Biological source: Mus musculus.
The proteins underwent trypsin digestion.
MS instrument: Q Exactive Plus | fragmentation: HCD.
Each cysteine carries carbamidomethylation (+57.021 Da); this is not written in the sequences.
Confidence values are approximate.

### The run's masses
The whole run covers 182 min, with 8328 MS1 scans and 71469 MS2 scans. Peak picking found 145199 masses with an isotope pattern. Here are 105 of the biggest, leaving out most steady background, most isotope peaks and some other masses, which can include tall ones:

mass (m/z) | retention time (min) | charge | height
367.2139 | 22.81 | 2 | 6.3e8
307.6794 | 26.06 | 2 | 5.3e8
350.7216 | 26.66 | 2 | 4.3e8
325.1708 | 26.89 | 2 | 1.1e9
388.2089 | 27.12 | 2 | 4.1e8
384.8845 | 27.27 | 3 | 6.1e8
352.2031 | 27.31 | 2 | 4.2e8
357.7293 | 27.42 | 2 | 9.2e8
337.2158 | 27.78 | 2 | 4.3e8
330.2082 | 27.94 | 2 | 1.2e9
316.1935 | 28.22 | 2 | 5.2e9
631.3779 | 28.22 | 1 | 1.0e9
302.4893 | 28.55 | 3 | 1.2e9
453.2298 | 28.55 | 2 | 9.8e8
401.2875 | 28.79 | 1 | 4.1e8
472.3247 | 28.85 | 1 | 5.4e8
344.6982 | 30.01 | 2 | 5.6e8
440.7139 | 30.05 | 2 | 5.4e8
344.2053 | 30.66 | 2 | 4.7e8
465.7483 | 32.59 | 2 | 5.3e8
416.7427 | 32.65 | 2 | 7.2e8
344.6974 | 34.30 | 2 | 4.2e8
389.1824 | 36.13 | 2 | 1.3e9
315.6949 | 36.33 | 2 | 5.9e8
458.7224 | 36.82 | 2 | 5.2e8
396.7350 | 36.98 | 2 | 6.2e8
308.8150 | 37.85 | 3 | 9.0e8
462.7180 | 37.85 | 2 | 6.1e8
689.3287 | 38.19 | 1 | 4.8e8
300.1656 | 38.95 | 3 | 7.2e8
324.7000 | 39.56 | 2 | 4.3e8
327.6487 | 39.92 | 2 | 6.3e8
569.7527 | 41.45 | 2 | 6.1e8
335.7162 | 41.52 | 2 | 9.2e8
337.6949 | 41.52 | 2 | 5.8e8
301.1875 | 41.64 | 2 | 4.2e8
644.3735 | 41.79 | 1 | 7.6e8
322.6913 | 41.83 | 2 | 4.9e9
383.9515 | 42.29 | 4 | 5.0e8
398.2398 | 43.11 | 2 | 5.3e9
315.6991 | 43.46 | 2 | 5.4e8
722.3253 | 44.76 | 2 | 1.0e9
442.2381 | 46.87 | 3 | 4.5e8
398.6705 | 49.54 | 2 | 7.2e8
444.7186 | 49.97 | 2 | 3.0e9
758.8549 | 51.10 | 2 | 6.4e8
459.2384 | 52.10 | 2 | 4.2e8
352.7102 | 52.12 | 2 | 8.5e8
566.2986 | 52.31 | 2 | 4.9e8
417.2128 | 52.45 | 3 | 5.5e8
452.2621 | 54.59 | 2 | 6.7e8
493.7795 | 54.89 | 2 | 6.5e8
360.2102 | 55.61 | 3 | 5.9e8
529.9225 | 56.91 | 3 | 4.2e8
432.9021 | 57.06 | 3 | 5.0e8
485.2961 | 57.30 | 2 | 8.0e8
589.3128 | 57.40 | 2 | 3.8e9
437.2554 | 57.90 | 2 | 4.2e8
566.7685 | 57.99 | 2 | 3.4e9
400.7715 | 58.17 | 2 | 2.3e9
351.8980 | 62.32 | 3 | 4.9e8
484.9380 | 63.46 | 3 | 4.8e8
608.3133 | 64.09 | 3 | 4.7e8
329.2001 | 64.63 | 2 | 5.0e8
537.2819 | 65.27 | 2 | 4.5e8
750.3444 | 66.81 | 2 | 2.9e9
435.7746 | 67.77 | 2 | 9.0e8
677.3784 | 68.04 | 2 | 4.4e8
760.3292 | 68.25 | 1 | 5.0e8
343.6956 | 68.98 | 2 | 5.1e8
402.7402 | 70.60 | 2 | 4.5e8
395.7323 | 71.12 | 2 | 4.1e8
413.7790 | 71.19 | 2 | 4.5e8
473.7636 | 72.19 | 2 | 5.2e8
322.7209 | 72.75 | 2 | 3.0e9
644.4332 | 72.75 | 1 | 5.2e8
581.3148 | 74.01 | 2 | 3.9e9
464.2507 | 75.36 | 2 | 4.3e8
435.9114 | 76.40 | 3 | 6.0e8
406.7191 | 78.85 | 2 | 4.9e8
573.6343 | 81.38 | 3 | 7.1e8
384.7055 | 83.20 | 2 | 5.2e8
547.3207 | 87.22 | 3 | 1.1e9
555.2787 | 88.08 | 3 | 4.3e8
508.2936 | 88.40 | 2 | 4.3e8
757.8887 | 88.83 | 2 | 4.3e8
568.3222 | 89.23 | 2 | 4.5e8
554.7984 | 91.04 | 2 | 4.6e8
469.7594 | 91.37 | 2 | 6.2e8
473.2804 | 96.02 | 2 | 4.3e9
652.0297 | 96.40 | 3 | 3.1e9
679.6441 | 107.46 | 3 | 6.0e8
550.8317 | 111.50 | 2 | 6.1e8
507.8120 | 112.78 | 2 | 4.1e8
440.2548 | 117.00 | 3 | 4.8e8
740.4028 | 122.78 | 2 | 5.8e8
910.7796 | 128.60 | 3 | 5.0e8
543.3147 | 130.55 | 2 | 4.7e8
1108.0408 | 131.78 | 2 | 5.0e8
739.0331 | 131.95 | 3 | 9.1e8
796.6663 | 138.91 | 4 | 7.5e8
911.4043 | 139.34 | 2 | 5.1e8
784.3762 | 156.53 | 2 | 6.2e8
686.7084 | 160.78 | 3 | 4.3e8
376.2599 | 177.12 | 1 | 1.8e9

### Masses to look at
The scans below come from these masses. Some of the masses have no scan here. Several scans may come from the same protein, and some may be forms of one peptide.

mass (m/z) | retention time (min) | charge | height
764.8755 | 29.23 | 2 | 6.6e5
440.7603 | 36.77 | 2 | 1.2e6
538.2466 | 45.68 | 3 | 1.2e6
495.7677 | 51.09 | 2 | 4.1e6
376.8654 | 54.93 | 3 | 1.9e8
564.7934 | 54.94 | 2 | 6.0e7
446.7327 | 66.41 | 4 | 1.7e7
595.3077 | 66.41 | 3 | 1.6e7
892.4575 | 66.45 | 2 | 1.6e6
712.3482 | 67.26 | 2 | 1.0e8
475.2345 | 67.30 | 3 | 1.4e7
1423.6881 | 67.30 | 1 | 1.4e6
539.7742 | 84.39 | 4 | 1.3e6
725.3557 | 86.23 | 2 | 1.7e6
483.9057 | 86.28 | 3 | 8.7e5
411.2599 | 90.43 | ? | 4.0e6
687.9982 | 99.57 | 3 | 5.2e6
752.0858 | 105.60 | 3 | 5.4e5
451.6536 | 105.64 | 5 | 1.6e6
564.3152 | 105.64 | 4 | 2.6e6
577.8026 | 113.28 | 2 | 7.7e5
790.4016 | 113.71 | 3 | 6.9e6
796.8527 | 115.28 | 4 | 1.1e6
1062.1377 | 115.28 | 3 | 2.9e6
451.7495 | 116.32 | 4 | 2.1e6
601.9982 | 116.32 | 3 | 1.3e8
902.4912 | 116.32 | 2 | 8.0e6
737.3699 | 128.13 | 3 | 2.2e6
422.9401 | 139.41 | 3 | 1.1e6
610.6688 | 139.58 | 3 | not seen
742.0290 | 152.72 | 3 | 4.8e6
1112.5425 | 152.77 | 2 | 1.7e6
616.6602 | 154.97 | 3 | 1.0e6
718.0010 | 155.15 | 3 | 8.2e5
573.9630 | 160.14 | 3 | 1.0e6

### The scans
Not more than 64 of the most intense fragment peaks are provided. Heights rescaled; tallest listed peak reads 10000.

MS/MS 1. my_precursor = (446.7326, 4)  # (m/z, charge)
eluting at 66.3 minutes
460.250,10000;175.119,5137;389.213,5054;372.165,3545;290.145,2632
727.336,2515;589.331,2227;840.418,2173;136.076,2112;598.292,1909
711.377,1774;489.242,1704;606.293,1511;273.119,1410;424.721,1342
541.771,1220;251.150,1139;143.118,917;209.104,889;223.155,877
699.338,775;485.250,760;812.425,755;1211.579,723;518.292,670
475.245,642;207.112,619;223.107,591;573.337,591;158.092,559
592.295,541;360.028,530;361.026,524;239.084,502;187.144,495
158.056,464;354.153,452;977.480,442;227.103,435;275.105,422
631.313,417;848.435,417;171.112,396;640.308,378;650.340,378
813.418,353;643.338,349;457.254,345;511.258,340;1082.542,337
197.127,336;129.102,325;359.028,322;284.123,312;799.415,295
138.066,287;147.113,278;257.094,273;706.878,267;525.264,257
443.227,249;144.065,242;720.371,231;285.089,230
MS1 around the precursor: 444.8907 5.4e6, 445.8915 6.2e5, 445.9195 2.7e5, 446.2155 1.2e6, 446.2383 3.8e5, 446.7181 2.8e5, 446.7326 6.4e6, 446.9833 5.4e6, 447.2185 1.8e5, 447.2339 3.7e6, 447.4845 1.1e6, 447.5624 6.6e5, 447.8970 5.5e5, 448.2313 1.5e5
Putative IDs:
- YAHLSARPADEIAVDR (confidence 0.99)
Protein: Fascin (Fscn1, Q61553)
Peak identities: imm(Y) = 136.076 | AV-CO internal = 143.118 | y1-NH3+ = 158.092 | AV internal = 171.112 | y1+ = 175.119 | a2+ = 207.112 | AH internal = 209.104 | HL-CO internal = 223.155 | HL internal = 251.150 | y2-NH3+ = 273.119 | PAD internal = 284.123 | y2+ = 290.145 | b3-H2O+ = 354.153 | b3+ = 372.165 | y3+ = 389.213 | y4-NH3+ = 443.227 | a4+ = 457.254 | y4+ = 460.250 | b4+ = 485.250 | b10++ = 541.771 | y5+ = 573.337 | b11++ = 606.293 | y12++ = 650.340 | y13++ = 706.878 | b7+ = 799.415 | b10+ = 1082.542 | b11+ = 1211.579

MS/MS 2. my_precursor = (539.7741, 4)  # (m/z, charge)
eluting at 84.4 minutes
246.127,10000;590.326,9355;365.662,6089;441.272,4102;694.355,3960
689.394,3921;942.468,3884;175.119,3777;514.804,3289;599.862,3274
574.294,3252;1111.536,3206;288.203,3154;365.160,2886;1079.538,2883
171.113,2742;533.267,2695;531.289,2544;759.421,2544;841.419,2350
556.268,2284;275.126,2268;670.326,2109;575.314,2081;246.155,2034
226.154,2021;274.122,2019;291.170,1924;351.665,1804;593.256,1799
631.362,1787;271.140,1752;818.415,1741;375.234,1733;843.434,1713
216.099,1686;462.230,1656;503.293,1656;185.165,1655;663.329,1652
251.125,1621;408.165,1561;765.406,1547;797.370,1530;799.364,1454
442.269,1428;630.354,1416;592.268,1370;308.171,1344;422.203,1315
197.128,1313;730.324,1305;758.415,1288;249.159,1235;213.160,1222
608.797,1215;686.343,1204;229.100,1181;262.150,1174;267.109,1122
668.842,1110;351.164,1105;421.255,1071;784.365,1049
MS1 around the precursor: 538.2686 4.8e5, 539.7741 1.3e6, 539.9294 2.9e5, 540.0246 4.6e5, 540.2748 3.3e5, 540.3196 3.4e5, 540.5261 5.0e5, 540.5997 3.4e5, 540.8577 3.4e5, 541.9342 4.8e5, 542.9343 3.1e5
Putative IDs:
- CLIGVNYPKPMVNHAEASR (confidence 0.99)
Protein: Cryptochrome-1 (Cry1, P97784)
Peak identities: y1+ = 175.119 | a2+ = 246.127 | y2+ = 262.150 | GVN internal = 271.140 | b2+ = 274.122 | y4+ = 462.230 | y5+ = 533.267 | y10++ = 556.268 | y12++ = 668.842 | y6+ = 670.326 | y7+ = 784.365 | y10+ = 1111.536

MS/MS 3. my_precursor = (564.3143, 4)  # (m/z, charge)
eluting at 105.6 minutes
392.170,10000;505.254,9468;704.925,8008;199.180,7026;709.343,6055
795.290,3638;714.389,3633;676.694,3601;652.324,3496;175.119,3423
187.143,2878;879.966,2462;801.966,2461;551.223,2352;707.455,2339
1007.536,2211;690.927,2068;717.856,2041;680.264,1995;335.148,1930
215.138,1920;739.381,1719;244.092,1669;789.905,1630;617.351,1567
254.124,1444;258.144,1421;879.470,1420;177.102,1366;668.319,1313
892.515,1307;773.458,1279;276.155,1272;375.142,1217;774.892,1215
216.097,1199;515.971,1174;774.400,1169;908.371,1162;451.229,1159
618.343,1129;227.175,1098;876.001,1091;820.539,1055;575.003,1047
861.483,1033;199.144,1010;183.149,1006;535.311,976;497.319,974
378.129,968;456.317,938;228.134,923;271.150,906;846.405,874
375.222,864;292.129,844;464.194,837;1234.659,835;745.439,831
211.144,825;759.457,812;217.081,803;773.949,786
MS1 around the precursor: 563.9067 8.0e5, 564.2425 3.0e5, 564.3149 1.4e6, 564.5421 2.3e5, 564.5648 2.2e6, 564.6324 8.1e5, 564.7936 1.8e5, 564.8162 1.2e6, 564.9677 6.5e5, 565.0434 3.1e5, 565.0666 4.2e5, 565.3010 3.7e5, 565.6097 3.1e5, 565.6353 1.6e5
Putative IDs:
- LINRPIIVFRGEHGFIGCR (confidence 0.99)
Protein: Fascin (Fscn1, Q61553)
Peak identities: y1+ = 175.119 | PI-CO internal = 183.149 | a2+ = 199.180 | PI internal = 211.144 | b2+ = 227.175 | IN internal = 228.134 | NR internal = 271.150 | y2+ = 335.148 | y3-NH3+ = 375.142 | y3+ = 392.170 | b4+ = 497.319 | y4+ = 505.254 | b13+++ = 515.971 | y5+ = 652.324 | y11++ = 668.319 | y17+++ = 676.694 | b12++ = 704.925 | b6+ = 707.455 | y6+ = 709.343 | y18+++ = 714.389 | y12++ = 717.856 | b13++ = 773.458 | y13++ = 774.400 | b14++ = 801.966 | b7+ = 820.539 | y7+ = 846.405 | y15++ = 879.470 | y15++ isotope = 879.966

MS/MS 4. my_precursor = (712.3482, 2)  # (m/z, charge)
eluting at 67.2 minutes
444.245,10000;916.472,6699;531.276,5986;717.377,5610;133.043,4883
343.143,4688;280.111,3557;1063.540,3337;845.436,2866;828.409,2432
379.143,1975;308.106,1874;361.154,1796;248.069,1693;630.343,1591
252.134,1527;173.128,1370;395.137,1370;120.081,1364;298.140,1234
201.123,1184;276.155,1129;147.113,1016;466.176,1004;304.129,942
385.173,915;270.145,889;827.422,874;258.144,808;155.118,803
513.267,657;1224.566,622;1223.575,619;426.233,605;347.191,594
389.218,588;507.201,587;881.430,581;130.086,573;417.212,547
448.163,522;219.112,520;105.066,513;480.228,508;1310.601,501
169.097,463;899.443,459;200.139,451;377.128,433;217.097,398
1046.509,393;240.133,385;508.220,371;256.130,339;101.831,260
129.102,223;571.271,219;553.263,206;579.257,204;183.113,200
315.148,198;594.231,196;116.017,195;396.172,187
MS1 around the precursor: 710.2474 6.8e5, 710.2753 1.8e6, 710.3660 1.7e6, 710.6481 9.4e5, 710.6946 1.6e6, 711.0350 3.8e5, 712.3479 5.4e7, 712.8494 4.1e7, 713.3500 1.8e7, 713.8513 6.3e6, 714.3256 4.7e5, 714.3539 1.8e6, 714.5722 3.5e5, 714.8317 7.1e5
Putative IDs:
- LSCFAQSVSPAEK (confidence 0.99)
Protein: Fascin (Fscn1, Q61553)
Peak identities: imm(F) = 120.081 | y1-H2O+ = 129.102 | y1-NH3+ = 130.086 | imm(C(cam)) = 133.043 | y1+ = 147.113 | PA internal = 169.097 | a2+ = 173.128 | b2-H2O+ = 183.113 | b2+ = 201.123 | FA internal = 219.112 | SC internal = 248.069 | SPA internal = 256.130 | y2-H2O+ = 258.144 | y2+ = 276.155 | CF-CO internal = 280.111 | PAE internal = 298.140 | CF internal = 308.106 | b3-H2O+ = 343.143 | y3+ = 347.191 | b3+ = 361.154 | SCF-H2O internal = 377.128 | CFA internal = 379.143 | SPAE internal = 385.173 | SCF internal = 395.137 | y4-H2O+ = 426.233 | y4+ = 444.245 | SCFA internal = 466.176 | a4+ = 480.228 | CFAQ internal = 507.201 | b4+ = 508.220 | y5-H2O+ = 513.267 | y5+ = 531.276 | b5+ = 579.257 | y6+ = 630.343 | y7+ = 717.377 | y8-H2O+ = 827.422 | y8-NH3+ = 828.409 | y8+ = 845.436 | y9-NH3+ = 899.443 | y9+ = 916.472 | y10-NH3+ = 1046.509 | y10+ = 1063.540 | y11+ = 1223.575 | y12+ = 1310.601

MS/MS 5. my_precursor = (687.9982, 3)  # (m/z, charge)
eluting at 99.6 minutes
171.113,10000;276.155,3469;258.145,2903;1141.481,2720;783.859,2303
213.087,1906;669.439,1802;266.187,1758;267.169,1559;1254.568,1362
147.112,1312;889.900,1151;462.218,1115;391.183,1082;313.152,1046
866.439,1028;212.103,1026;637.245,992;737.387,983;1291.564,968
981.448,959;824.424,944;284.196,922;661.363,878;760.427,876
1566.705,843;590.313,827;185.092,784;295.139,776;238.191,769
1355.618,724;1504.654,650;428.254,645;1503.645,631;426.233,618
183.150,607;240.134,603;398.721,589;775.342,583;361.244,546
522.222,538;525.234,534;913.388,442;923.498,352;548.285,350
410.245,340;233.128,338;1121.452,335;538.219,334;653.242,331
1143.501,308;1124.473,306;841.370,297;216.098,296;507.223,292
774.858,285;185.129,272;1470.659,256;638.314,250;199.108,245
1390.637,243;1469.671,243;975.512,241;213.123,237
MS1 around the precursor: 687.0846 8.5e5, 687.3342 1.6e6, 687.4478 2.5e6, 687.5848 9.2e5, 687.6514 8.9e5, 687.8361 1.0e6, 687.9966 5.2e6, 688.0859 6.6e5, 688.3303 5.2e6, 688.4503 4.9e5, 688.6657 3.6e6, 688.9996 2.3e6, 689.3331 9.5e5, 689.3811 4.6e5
Putative IDs: unassigned

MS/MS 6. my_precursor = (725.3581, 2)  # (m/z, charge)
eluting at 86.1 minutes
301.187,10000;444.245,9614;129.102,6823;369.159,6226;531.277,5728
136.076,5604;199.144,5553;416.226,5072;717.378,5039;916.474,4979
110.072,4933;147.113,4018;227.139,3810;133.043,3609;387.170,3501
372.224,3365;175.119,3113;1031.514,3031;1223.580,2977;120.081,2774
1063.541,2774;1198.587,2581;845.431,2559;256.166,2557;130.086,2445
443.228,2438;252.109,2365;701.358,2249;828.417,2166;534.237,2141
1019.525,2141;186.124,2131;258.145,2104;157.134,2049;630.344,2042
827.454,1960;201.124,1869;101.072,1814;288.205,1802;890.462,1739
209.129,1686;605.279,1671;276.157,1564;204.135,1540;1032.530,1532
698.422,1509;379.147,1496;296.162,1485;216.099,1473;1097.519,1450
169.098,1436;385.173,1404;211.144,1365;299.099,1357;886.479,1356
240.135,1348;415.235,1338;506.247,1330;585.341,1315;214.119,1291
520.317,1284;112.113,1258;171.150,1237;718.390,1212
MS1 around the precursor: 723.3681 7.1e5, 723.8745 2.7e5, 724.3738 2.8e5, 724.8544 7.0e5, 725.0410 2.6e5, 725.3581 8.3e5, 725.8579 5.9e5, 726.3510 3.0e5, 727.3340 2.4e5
Against scan 4, the neutral mass is about 26.02 Da heavier. Recurring here: that scan's y4+, y5+, y6+, y7+, y8+, y9+, y10+ and y11+. Shifted by that mass: that scan's b2+ to 227.139, b3+ to 387.170, b4+ to 534.237, b5+ to 605.279.
Putative IDs:
- [+26.0157]-LSCFAQSVSPAEK (confidence 0.90)
Protein: Fascin (Fscn1, Q61553)
Peak identities: imm(Q) = 101.072 | a1+ = 112.113 | imm(F) = 120.081 | y1-H2O+ = 129.102 | y1-NH3+ = 130.086 | imm(C(cam)) = 133.043 | y1+ = 147.113 | PA internal = 169.098 | a2+ = 199.144 | b2-H2O+ = 209.129 | QS internal = 216.099 | b2+ = 227.139 | y2-H2O+ = 258.145 | y2+ = 276.157 | b3-H2O+ = 369.159 | SPAE internal = 385.173 | b3+ = 387.170 | y4+ = 444.245 | y5+ = 531.277 | b4+ = 534.237 | b5+ = 605.279 | y6+ = 630.344 | y7+ = 717.378 | y8-NH3+ = 828.417 | y8+ = 845.431 | y9+ = 916.474 | y10+ = 1063.541 | y11+ = 1223.580

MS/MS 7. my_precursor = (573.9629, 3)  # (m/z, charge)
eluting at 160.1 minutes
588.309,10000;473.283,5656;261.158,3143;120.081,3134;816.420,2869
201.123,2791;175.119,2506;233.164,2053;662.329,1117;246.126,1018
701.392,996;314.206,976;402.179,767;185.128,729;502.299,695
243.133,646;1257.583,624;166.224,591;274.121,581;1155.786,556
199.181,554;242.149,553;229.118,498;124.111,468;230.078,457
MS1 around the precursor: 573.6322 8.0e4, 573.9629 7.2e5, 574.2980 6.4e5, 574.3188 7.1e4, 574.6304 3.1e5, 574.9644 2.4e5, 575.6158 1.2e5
Putative IDs:
- FLLQCLEDLDANLR (confidence 0.99)
Protein: Cryptochrome-1 (Cry1, P97784)
Peak identities: imm(F) = 120.081 | y1+ = 175.119 | DL-CO internal = 201.123 | DL internal = 229.118 | a2+ = 233.164 | LQ internal = 242.149 | LE internal = 243.133 | CL-CO internal = 246.126 | b2+ = 261.158 | CL internal = 274.121 | LQC internal = 402.179 | y4+ = 473.283 | b4+ = 502.299 | y5+ = 588.309 | b5+ = 662.329 | y6+ = 701.392 | y7+ = 816.420

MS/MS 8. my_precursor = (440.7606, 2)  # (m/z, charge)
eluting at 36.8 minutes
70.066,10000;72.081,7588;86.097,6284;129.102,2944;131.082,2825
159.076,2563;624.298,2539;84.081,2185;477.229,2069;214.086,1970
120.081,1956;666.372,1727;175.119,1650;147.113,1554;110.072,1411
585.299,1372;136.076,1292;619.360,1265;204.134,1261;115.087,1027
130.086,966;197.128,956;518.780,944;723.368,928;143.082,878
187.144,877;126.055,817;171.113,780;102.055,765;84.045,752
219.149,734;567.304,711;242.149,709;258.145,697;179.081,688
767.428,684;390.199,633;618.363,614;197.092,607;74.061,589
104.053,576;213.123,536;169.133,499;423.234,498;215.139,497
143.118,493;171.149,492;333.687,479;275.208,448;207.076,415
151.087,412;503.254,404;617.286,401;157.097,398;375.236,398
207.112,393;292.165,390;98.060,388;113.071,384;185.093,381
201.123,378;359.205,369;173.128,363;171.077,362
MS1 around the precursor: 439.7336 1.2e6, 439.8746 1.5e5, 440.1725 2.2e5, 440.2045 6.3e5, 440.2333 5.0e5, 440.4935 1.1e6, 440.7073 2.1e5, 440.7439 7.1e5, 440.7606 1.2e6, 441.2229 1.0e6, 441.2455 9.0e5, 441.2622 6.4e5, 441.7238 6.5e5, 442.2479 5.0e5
Putative IDs:
- LTDLYKK (confidence 0.45)
- other (confidence 0.55)
Protein: Cryptochrome-1 (Cry1, P97784), if the peptide is right
Peak identities: imm(T) = 74.061 | imm(K-NH3) = 84.081 | imm(L/I) = 86.097 | y1-H2O+ = 129.102 | y1-NH3+ = 130.086 | imm(Y) = 136.076 | y1+ = 147.113 | a2+ = 187.144 | b2-H2O+ = 197.128 | b2+ = 215.139 | y2+ = 275.208 | y6+ = 767.428

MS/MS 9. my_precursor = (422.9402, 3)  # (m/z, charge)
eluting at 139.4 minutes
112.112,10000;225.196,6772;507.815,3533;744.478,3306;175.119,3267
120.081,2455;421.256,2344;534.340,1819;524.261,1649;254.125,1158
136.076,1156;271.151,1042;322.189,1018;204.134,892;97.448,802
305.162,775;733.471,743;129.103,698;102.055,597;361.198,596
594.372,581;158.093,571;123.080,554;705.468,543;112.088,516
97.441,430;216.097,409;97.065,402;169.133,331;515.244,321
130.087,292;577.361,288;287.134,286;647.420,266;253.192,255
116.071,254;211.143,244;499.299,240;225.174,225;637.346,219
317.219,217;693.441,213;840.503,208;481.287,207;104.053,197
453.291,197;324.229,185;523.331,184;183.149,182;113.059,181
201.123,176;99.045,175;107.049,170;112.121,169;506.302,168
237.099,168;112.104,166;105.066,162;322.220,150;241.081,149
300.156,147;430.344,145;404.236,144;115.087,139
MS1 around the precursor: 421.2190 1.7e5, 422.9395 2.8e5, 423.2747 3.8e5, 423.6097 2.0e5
Putative IDs:
- [+26.0157]-LINRPIIVFR (confidence 0.80)
- other (confidence 0.20)
Protein: Fascin (Fscn1, Q61553), if the peptide is right
Peak identities: imm(R-NH3) = 112.088 | a1+ = 112.112 | imm(F) = 120.081 | y1-NH3+ = 158.093 | y1+ = 175.119 | PI-CO internal = 183.149 | PI internal = 211.143 | a2+ = 225.196 | b2+ = 253.192 | NR internal = 271.151 | y2-NH3+ = 305.162 | y2+ = 322.189 | PII internal = 324.229 | y3+ = 421.256 | INRP internal = 481.287 | y8-NH3++ = 499.299 | y8++ = 507.815 | b4+ = 523.331 | y4+ = 534.340 | y5+ = 647.420 | b6+ = 733.471 | y6+ = 744.478

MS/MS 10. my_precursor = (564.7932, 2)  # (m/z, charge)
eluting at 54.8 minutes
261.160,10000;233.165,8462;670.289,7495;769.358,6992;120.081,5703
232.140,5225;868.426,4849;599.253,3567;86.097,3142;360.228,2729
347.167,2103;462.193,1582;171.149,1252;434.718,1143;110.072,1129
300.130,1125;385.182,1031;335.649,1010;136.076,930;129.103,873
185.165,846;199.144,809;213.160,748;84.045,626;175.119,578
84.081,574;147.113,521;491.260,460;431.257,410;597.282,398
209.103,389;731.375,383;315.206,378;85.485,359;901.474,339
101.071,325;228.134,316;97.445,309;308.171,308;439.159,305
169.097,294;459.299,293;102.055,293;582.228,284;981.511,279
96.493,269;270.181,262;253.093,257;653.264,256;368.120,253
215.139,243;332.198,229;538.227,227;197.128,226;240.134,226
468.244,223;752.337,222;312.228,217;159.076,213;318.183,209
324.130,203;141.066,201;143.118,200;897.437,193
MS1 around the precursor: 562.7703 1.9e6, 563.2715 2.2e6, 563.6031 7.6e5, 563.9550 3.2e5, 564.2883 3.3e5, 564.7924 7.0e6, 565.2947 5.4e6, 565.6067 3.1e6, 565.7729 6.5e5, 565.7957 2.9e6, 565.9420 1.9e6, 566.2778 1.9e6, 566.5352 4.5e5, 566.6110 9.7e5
Putative IDs:
- FLVVAHDDGR (confidence 0.99)
Protein: Fascin (Fscn1, Q61553)
Peak identities: imm(L/I) = 86.097 | imm(H) = 110.072 | imm(F) = 120.081 | VV-CO internal = 171.149 | y1+ = 175.119 | LV-CO internal = 185.165 | VV internal = 199.144 | AH internal = 209.103 | LV internal = 213.160 | y2+ = 232.140 | a2+ = 233.165 | HD internal = 253.093 | b2+ = 261.160 | VVA internal = 270.181 | y5++ = 300.130 | VAH internal = 308.171 | LVV internal = 312.228 | AHD internal = 324.130 | y6++ = 335.649 | y3+ = 347.167 | b3+ = 360.228 | HDD internal = 368.120 | y7++ = 385.182 | y8++ = 434.718 | AHDD internal = 439.159 | b4+ = 459.299 | y4+ = 462.193 | y9++ = 491.260 | y5-NH3+ = 582.228 | y5+ = 599.253 | y6-NH3+ = 653.264 | y6+ = 670.289 | y7-NH3+ = 752.337 | y7+ = 769.358 | y8+ = 868.426 | y9+ = 981.511

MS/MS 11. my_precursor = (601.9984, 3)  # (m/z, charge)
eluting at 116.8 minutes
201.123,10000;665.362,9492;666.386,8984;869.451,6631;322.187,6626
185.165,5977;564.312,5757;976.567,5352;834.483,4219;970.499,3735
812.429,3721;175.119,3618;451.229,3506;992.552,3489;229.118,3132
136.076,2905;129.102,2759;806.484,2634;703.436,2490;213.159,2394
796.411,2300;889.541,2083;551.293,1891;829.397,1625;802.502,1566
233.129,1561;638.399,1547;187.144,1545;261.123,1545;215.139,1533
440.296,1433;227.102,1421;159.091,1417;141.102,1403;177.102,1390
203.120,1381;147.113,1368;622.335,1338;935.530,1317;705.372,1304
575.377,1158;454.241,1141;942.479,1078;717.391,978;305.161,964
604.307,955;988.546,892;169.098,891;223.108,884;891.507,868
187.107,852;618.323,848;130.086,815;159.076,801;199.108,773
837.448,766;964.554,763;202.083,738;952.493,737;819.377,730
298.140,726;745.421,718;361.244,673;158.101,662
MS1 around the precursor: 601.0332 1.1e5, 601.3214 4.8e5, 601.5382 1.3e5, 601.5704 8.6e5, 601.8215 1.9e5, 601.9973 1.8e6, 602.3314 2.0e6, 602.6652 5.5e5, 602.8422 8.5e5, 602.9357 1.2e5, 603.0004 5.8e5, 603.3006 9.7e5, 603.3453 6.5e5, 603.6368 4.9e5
Putative IDs:
- LVARPEPATGFTLEFR (confidence 0.99)
Protein: Fascin (Fscn1, Q61553)
Peak identities: PA-CO internal = 141.102 | TG internal = 159.076 | PA internal = 169.098 | y1+ = 175.119 | a2+ = 185.165 | TL-CO internal = 187.144 | PE-CO internal = 199.108 | b2+ = 213.159 | TL internal = 215.139 | PE internal = 227.102 | EPA internal = 298.140 | y2-NH3+ = 305.161 | y2+ = 322.187 | b4+ = 440.296 | y3+ = 451.229 | ARPE internal = 454.241 | y4+ = 564.312 | a6+ = 638.399 | y5+ = 665.362 | b6+ = 666.386 | y14++ = 796.411 | a8+ = 806.484 | y6+ = 812.429 | b8+ = 834.483 | y7+ = 869.451 | b9+ = 935.530 | y8-H2O+ = 952.493 | a10+ = 964.554 | y8+ = 970.499 | b10+ = 992.552

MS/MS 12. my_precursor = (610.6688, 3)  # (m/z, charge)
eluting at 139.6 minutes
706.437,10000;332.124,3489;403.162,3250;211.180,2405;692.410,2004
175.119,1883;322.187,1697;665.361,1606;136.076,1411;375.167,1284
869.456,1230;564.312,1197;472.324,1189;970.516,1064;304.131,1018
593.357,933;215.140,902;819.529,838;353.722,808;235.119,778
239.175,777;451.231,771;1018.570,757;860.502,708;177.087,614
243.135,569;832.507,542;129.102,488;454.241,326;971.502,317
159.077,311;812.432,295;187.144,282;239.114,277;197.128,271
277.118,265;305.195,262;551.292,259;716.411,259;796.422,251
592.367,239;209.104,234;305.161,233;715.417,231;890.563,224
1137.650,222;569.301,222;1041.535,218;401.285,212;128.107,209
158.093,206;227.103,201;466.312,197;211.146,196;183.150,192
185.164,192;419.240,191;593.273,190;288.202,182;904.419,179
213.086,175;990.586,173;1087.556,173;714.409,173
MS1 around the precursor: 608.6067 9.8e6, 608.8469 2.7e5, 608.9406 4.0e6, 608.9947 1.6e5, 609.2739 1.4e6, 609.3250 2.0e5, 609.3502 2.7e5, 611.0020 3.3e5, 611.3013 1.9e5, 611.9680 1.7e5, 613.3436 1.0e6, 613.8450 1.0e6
Compared with scan 11, this peptide measures about 26.01 Da heavier. Recurring here: scan 11's y2+, y3+, y4+, y5+, y6+, y7+, y8+ and y14++. Moved by the same mass: that scan's b2+ to 239.175, b4+ to 466.312, b6+ to 692.410, b8+ to 860.502, b10+ to 1018.570.
Putative IDs:
- [+26.0157]-LVARPEPATGFTLEFR (confidence 0.90)
Protein: Fascin (Fscn1, Q61553)
Peak identities: y1-NH3+ = 158.093 | y1+ = 175.119 | a2+ = 211.180 | b2+ = 239.175 | y2-NH3+ = 305.161 | y2+ = 322.187 | y3+ = 451.231 | ARPE internal = 454.241 | b4+ = 466.312 | y4+ = 564.312 | y5+ = 665.361 | b6+ = 692.410 | y14++ = 796.422 | y6+ = 812.432 | a8+ = 832.507 | b8+ = 860.502 | y7+ = 869.456 | y8+ = 970.516 | b10+ = 1018.570 | y9+ = 1041.535

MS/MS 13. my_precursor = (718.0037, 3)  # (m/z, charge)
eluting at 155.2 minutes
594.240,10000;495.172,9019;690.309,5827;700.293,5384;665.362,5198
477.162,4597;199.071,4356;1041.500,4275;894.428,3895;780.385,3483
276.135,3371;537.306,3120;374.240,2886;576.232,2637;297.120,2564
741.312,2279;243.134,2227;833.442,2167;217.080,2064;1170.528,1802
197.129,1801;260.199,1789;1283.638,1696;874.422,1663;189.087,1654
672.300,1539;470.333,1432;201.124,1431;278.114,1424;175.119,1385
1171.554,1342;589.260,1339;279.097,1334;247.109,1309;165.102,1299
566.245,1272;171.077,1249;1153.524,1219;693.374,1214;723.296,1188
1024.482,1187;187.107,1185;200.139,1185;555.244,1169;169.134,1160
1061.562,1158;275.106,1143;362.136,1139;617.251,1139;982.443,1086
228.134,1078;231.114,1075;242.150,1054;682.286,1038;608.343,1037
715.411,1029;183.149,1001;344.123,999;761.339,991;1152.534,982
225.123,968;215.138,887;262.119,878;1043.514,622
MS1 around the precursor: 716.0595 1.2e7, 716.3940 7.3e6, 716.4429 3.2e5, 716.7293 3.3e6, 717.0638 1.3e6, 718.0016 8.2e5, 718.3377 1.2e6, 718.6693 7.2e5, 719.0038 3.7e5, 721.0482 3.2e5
Putative IDs:
- [+42.0106]-SSYDVFQLEFNDGAYNIK (confidence 0.85)
- other (confidence 0.15)
Protein: Fascin (Fscn1, Q61553)
Peak identities: a2+ = 189.087 | b2-H2O+ = 199.071 | NI-CO internal = 200.139 | LE-CO internal = 215.138 | b2+ = 217.080 | LE-H2O internal = 225.123 | NI internal = 228.134 | QL internal = 242.150 | LE internal = 243.134 | y2+ = 260.199 | FN internal = 262.119 | FQ internal = 276.135 | YN internal = 278.114 | YD internal = 279.097 | b3-H2O+ = 362.136 | y3+ = 374.240 | b4-H2O+ = 477.162 | b4+ = 495.172 | y4+ = 537.306 | a5+ = 566.245 | b5-H2O+ = 576.232 | b5+ = 594.240 | y5+ = 608.343 | y6+ = 665.362 | b6-H2O+ = 723.296 | b6+ = 741.312 | y7+ = 780.385 | y8+ = 894.428 | b8+ = 982.443 | y9-NH3+ = 1024.482 | y9+ = 1041.500 | y10-H2O+ = 1152.534 | y10-NH3+ = 1153.524 | y10+ = 1170.528 | y11+ = 1283.638

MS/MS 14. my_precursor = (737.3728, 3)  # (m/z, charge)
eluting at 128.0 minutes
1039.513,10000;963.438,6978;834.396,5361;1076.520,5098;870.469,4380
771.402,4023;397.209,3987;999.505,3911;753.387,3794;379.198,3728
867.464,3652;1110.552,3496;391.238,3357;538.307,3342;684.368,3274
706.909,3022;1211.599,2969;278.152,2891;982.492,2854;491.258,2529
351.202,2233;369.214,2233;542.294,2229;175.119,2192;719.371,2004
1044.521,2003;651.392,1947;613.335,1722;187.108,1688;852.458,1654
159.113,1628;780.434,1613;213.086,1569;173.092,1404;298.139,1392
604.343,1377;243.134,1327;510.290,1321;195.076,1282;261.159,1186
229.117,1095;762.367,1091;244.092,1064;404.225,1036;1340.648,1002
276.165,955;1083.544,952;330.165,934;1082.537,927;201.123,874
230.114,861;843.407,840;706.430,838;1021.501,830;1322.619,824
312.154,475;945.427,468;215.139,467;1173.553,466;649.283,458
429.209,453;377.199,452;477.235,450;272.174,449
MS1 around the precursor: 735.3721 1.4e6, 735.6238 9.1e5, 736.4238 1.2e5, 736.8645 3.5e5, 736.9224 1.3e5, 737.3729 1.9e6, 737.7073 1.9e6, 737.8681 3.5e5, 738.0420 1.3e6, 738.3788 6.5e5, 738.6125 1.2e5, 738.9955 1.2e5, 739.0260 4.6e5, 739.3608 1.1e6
Putative IDs:
- KN[+0.9840]GQLAASVETAGDSELFLMK (confidence 0.90)
- KNGQ[+0.9840]LAASVETAGDSELFLMK (confidence 0.05)
Protein: Fascin (Fscn1, Q61553)
Peak identities (best match): SV-CO internal = 159.113 | TA internal = 173.092 | SV internal = 187.108 | VE-CO internal = 201.123 | EL-CO internal = 215.139 | VE internal = 229.117 | AAS internal = 230.114 | EL internal = 243.134 | AGD internal = 244.092 | LF internal = 261.159 | y2+ = 278.152 | VET-H2O internal = 312.154 | VET internal = 330.165 | b8-H2O++ = 377.199 | y3+ = 391.238 | b4+ = 429.209 | SELF internal = 477.235 | b10-H2O++ = 491.258 | y4+ = 538.307 | b5+ = 542.294 | b6+ = 613.335 | y5+ = 651.392 | b7+ = 684.368 | b8-H2O+ = 753.387 | b8+ = 771.402 | y6+ = 780.434 | b9-H2O+ = 852.458 | y7+ = 867.464 | b9+ = 870.469 | y8+ = 982.492 | b10+ = 999.505 | y9-H2O+ = 1021.501 | y9+ = 1039.513 | y10+ = 1110.552 | y11+ = 1211.599 | y12+ = 1340.648

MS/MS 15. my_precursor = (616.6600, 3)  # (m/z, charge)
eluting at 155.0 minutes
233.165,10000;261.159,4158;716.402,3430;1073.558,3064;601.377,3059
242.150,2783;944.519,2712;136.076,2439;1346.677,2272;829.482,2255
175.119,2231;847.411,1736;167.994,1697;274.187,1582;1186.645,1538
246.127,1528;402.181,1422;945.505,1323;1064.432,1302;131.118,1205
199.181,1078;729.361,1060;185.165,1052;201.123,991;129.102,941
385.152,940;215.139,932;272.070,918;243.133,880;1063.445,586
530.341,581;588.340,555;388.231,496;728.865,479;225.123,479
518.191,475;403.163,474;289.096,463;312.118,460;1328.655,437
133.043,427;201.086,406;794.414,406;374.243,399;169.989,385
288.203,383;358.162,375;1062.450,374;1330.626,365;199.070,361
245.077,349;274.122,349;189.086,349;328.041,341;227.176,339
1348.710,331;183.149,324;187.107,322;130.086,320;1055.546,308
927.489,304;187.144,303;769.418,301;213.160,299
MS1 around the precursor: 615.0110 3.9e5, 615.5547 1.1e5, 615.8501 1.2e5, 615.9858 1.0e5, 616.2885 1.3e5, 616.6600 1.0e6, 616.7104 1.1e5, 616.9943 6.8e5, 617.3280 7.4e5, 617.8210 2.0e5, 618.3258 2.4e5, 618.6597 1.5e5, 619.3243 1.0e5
Relative to scan 7, this peptide measures about 128.09 Da heavier. Recurring here: scan 7's b2+. Shifted by that mass: scan 7's y4+ to 601.377 (y5+ here), y5+ to 716.402 (y6+ here), y6+ to 829.482 (y7+ here), y7+ to 944.519 (y8+ here).
Putative IDs:
- FLLQCLEDLDANLRK (confidence 0.99)
Protein: Cryptochrome-1 (Cry1, P97784)
Peak identities: y1-H2O+ = 129.102 | y1-NH3+ = 130.086 | imm(C(cam)) = 133.043 | LL-CO internal = 199.181 | LE-CO internal = 215.139 | LE-H2O internal = 225.123 | LL internal = 227.176 | a2+ = 233.165 | LQ internal = 242.150 | LE internal = 243.133 | ED internal = 245.077 | CL-CO internal = 246.127 | b2+ = 261.159 | CL internal = 274.122 | QC internal = 289.096 | LED internal = 358.162 | b3+ = 374.243 | CLE-H2O internal = 385.152 | LQC internal = 402.181 | CLE internal = 403.163 | CLED internal = 518.191 | y4+ = 530.341 | y5+ = 601.377 | y6+ = 716.402 | y12-H2O++ = 728.865 | y12-NH3++ = 729.361 | y13++ = 794.414 | y7+ = 829.482 | y8-NH3+ = 927.489 | y8+ = 944.519 | y9-H2O+ = 1055.546 | y9+ = 1073.558 | y10+ = 1186.645 | y11-H2O+ = 1328.655 | y11+ = 1346.677

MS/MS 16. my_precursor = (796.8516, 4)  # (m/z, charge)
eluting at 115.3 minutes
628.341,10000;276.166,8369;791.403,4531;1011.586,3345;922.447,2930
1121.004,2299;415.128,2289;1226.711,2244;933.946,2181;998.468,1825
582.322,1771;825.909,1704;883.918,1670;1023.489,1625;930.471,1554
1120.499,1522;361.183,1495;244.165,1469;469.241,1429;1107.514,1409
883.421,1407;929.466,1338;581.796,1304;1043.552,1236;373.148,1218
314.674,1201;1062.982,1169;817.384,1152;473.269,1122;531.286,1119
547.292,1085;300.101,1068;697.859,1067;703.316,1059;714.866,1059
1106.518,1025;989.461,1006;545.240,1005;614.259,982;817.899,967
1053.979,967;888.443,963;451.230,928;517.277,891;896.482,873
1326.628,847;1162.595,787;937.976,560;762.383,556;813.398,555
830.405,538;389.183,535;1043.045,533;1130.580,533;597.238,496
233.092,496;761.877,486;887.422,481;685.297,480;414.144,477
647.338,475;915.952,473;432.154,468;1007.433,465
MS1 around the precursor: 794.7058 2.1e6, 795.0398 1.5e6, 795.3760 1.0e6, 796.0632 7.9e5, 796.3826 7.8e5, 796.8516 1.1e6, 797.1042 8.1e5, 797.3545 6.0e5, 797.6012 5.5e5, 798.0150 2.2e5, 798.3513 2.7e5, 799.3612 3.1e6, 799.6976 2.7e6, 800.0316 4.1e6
Putative IDs:
- QGMDLSANQDEETDQETFQLEIDRDTR (confidence 0.90)
Protein: Fascin (Fscn1, Q61553)
Peak identities: y2+ = 276.166 | b3-NH3+ = 300.101 | b4-H2O+ = 414.144 | b4-NH3+ = 415.128 | b4+ = 432.154 | b5+ = 545.240 | y4+ = 547.292 | b6-H2O+ = 614.259 | b7-H2O+ = 685.297 | b7+ = 703.316 | y12++ = 761.877 | y12++ isotope = 762.383 | y13-NH3++ = 817.384 | y13++ = 825.909 | y14++ = 883.421 | y14++ isotope = 883.918 | y7-NH3+ = 887.422 | y15++ = 933.946 | y16-H2O++ = 989.461 | y16++ = 998.468 | y17-H2O++ = 1053.979 | y17++ = 1062.982 | y18++ = 1120.499 | y18++ isotope = 1121.004

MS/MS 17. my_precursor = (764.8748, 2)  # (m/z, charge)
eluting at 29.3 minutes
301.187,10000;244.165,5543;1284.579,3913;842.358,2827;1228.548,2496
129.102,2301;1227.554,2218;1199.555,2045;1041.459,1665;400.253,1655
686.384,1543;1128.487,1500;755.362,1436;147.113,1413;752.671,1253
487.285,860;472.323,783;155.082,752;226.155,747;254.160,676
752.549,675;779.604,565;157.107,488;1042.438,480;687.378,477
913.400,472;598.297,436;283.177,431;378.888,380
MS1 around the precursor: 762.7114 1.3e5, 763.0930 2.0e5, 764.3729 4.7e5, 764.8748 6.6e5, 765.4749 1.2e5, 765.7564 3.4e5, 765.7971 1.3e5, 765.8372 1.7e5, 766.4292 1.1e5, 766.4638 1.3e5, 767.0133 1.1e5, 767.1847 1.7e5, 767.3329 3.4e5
Putative IDs:
- RPSQEEDAQSVGPK with an M+1 precursor (confidence 0.99)
Protein: Cryptochrome-1 (Cry1, P97784)
Peak identities: y1-H2O+ = 129.102 | y1+ = 147.113 | GP internal = 155.082 | y2-H2O+ = 226.155 | y2+ = 244.165 | b2+ = 254.160 | y3-H2O+ = 283.177 | y3+ = 301.187 | y4+ = 400.253 | y5+ = 487.285 | b5+ = 598.297 | y7+ = 686.384 | precursor-H2O++ = 755.362 | b7+ = 842.358 | b8+ = 913.400 | b9+ = 1041.459 | b10+ = 1128.487 | a11+ = 1199.555 | b11+ = 1227.554 | b11+ isotope = 1228.548 | b12+ = 1284.579

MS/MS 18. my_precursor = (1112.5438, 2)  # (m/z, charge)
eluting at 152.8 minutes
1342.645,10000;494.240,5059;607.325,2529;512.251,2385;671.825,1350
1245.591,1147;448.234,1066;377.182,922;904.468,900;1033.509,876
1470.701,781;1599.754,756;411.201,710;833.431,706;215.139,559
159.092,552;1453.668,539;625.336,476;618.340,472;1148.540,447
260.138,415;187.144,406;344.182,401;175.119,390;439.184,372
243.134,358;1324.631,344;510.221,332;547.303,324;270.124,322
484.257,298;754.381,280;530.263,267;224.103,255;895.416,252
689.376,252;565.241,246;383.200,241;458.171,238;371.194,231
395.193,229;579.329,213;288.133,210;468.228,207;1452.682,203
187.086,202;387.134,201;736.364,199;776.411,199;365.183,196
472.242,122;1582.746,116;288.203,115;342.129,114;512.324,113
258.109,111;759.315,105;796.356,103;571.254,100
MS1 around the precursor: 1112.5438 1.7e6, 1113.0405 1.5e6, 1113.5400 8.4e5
Putative IDs:
- [-17.0265]-QIWTLEQPPDEAGSAAVCLR (confidence 0.99)
Protein: Fascin (Fscn1, Q61553)
Peak identities: imm(W) = 159.092 | y1+ = 175.119 | TL-CO internal = 187.144 | TL internal = 215.139 | LE internal = 243.134 | EQ internal = 258.109 | WT-CO internal = 260.138 | WT-H2O internal = 270.124 | WT internal = 288.133 | y2+ = 288.203 | PDE internal = 342.129 | TLE internal = 344.182 | LEQ internal = 371.194 | b3+ = 411.201 | PPDE internal = 439.184 | y3+ = 448.234 | TLEQ internal = 472.242 | a4+ = 484.257 | b4-H2O+ = 494.240 | PPDEA internal = 510.221 | b4+ = 512.251 | WTLE internal = 530.263 | y4+ = 547.303 | b5-H2O+ = 607.325 | y5+ = 618.340 | b5+ = 625.336 | y13++ = 671.825 | y6+ = 689.376 | b6-H2O+ = 736.364 | b6+ = 754.381 | y7+ = 776.411 | y8+ = 833.431 | y9+ = 904.468 | y10+ = 1033.509 | y11+ = 1148.540 | y12+ = 1245.591 | y13-H2O+ = 1324.631 | y13+ = 1342.645 | y14-H2O+ = 1452.682 | y14-NH3+ = 1453.668 | y14+ = 1470.701 | y15+ = 1599.754

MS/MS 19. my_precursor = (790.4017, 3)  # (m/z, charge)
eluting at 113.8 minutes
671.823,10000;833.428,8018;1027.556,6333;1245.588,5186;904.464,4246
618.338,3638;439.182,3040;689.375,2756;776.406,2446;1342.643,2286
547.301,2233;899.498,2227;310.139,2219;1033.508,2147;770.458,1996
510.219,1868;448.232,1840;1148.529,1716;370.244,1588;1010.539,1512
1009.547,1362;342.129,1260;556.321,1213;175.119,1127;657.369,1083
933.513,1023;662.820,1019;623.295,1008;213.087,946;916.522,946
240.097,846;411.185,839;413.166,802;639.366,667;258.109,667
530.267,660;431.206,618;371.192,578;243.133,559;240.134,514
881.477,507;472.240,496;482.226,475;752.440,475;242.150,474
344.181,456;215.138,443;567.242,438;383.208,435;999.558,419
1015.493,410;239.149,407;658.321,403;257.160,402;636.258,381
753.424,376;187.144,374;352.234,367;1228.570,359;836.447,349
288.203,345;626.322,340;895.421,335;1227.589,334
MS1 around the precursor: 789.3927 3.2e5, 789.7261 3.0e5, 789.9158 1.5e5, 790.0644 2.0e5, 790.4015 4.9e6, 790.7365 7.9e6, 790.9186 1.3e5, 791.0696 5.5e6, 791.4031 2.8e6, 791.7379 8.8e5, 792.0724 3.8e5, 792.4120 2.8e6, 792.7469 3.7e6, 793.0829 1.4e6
Compared with scan 18, this peptide measures about 145.11 Da heavier. The peaks in common include that scan's y7+, y8+, y9+, y10+, y11+, y12+, y13+ and y13++. Shifted by that mass: that scan's b3+ to 556.321 (b4+ here), b4+ to 657.369 (b5+ here), b5+ to 770.458 (b6+ here), b6+ to 899.498 (b7+ here).
Putative IDs:
- KQIWTLEQPPDEAGSAAVCLR (confidence 0.99)
Protein: Fascin (Fscn1, Q61553)
Peak identities: y1+ = 175.119 | TL-CO internal = 187.144 | PD internal = 213.087 | TL internal = 215.138 | b2-H2O+ = 239.149 | EQ-H2O internal = 240.097 | b2-NH3+ = 240.134 | QI internal = 242.150 | LE internal = 243.133 | b2+ = 257.160 | EQ internal = 258.109 | y2+ = 288.203 | PPD internal = 310.139 | PDE internal = 342.129 | TLE internal = 344.181 | b3-H2O+ = 352.234 | b3+ = 370.244 | LEQ internal = 371.192 | PDEA internal = 413.166 | y3-NH3+ = 431.206 | PPDE internal = 439.182 | y3+ = 448.232 | TLEQ internal = 472.240 | PPDEA internal = 510.219 | y4+ = 547.301 | b4+ = 556.321 | PPDEAG internal = 567.242 | y5+ = 618.338 | y12++ = 623.295 | b5-H2O+ = 639.366 | b5+ = 657.369 | y13-H2O++ = 662.820 | y13++ = 671.823 | y6+ = 689.375 | b6-H2O+ = 752.440 | b6-NH3+ = 753.424 | b6+ = 770.458 | y7+ = 776.406 | y8+ = 833.428 | b7-H2O+ = 881.477 | b7+ = 899.498 | y9+ = 904.464 | a8+ = 999.558 | b8-H2O+ = 1009.547 | y10-H2O+ = 1015.493 | b8+ = 1027.556 | y10+ = 1033.508 | y11+ = 1148.529 | y12-NH3+ = 1228.570 | y12+ = 1245.588 | y13+ = 1342.643

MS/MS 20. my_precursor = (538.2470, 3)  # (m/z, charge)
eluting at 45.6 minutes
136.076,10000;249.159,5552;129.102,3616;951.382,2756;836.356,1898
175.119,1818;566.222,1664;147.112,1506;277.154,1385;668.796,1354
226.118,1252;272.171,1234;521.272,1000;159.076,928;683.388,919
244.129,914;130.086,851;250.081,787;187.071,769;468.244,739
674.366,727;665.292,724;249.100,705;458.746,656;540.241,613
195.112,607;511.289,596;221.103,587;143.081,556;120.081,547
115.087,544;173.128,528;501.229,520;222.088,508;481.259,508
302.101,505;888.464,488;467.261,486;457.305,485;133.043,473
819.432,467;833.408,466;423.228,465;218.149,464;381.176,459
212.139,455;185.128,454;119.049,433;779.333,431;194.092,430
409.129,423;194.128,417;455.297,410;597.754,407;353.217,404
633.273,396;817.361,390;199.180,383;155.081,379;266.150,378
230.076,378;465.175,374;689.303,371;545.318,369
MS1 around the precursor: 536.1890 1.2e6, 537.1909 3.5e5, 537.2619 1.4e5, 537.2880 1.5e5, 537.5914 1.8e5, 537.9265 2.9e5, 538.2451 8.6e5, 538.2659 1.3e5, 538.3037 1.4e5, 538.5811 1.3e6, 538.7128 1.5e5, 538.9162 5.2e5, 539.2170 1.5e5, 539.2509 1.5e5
Putative IDs: none found

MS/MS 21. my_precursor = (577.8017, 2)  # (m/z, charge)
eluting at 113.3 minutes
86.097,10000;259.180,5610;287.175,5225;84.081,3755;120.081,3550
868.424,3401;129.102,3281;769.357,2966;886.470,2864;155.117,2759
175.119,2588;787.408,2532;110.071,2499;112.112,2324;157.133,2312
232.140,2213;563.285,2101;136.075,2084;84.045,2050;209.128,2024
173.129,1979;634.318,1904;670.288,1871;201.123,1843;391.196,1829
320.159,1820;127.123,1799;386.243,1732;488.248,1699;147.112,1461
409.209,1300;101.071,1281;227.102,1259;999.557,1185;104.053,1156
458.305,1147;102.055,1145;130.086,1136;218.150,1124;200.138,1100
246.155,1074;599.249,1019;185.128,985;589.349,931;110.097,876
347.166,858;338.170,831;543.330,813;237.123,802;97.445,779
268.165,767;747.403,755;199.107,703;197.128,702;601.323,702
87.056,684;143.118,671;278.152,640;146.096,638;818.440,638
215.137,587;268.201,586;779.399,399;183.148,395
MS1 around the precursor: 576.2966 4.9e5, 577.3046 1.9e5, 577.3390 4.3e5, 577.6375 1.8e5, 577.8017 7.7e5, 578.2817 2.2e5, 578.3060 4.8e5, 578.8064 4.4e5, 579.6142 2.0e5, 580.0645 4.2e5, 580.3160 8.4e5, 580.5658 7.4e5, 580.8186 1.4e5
Relative to scan 10, this peptide measures about 26.02 Da heavier. Shared peaks include scan 10's y1+, y2+, y3+, y5+, y6+, y7+ and y8+. Shifted by that mass: scan 10's b2+ to 287.175, b3+ to 386.243.
Putative IDs:
- [+26.0157]-FLVVAHDDGR (confidence 0.75)
- other (confidence 0.25)
Protein: Fascin (Fscn1, Q61553), if the peptide is right
Peak identities: imm(L/I) = 86.097 | imm(H) = 110.071 | imm(F) = 120.081 | a1+ = 146.096 | y1+ = 175.119 | y2+ = 232.140 | a2+ = 259.180 | b2+ = 287.175 | y3+ = 347.166 | b3+ = 386.243 | y5+ = 599.249 | y6+ = 670.288 | y7+ = 769.357 | y8+ = 868.424

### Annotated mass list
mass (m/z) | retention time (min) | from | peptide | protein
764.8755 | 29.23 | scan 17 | RPSQEEDAQSVGPK with an M+1 precursor | Cry1
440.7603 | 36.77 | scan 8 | LTDLYKK (only a guess) | Cry1, if the peptide is right
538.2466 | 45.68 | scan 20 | unassigned | -
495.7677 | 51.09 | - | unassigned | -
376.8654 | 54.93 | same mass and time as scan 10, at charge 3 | FLVVAHDDGR | Fscn1
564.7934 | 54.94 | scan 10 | FLVVAHDDGR | Fscn1
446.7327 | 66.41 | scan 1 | YAHLSARPADEIAVDR | Fscn1
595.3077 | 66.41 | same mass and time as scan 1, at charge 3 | YAHLSARPADEIAVDR | Fscn1
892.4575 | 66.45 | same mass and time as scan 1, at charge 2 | YAHLSARPADEIAVDR | Fscn1
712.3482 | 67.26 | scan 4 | LSCFAQSVSPAEK | Fscn1
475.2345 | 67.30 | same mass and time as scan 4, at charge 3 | LSCFAQSVSPAEK | Fscn1
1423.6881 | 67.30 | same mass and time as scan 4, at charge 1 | LSCFAQSVSPAEK | Fscn1
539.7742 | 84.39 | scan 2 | CLIGVNYPKPMVNHAEASR | Cry1
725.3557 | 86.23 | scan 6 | [+26.0157]-LSCFAQSVSPAEK | Fscn1
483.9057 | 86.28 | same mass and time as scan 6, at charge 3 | [+26.0157]-LSCFAQSVSPAEK | Fscn1
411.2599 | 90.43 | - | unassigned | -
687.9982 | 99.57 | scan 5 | unassigned | -
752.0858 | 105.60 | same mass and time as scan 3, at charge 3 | LINRPIIVFRGEHGFIGCR | Fscn1
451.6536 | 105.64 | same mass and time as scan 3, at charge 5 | LINRPIIVFRGEHGFIGCR | Fscn1
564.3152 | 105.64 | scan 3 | LINRPIIVFRGEHGFIGCR | Fscn1
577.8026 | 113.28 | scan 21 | [+26.0157]-FLVVAHDDGR (uncertain) | Fscn1, if the peptide is right
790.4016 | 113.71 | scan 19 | KQIWTLEQPPDEAGSAAVCLR | Fscn1
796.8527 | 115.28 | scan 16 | QGMDLSANQDEETDQETFQLEIDRDTR | Fscn1
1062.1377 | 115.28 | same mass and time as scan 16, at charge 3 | QGMDLSANQDEETDQETFQLEIDRDTR | Fscn1
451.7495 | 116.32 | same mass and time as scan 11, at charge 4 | LVARPEPATGFTLEFR | Fscn1
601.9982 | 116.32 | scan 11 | LVARPEPATGFTLEFR | Fscn1
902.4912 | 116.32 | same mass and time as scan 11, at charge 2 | LVARPEPATGFTLEFR | Fscn1
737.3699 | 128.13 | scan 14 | KN[+0.9840]GQLAASVETAGDSELFLMK (site uncertain) | Fscn1
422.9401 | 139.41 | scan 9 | [+26.0157]-LINRPIIVFR (uncertain) | Fscn1, if the peptide is right
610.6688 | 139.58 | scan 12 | [+26.0157]-LVARPEPATGFTLEFR | Fscn1
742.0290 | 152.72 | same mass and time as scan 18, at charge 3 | [-17.0265]-QIWTLEQPPDEAGSAAVCLR | Fscn1
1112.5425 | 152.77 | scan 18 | [-17.0265]-QIWTLEQPPDEAGSAAVCLR | Fscn1
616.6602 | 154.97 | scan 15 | FLLQCLEDLDANLRK | Cry1
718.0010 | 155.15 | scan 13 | [+42.0106]-SSYDVFQLEFNDGAYNIK | Fscn1
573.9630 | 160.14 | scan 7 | FLLQCLEDLDANLR | Cry1

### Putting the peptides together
- Scans 1, 3, 4, 6, 10, 11, 12, 13, 14, 16, 18 and 19: 10 peptides of Fascin (Fscn1, Q61553). These scans cover residues 43-63, 91-100, 119-131, 152-167, 202-217, 277-303, 359-398 and 409-426 of its 493 residues. Scans 9 and 21 may belong here too.
- Scans 2, 7, 15 and 17: 4 peptides of Cryptochrome-1 (Cry1, P97784). These scans cover residues 54-68, 460-478 and 586-599 of its 606 residues. Scan 8 may belong here too.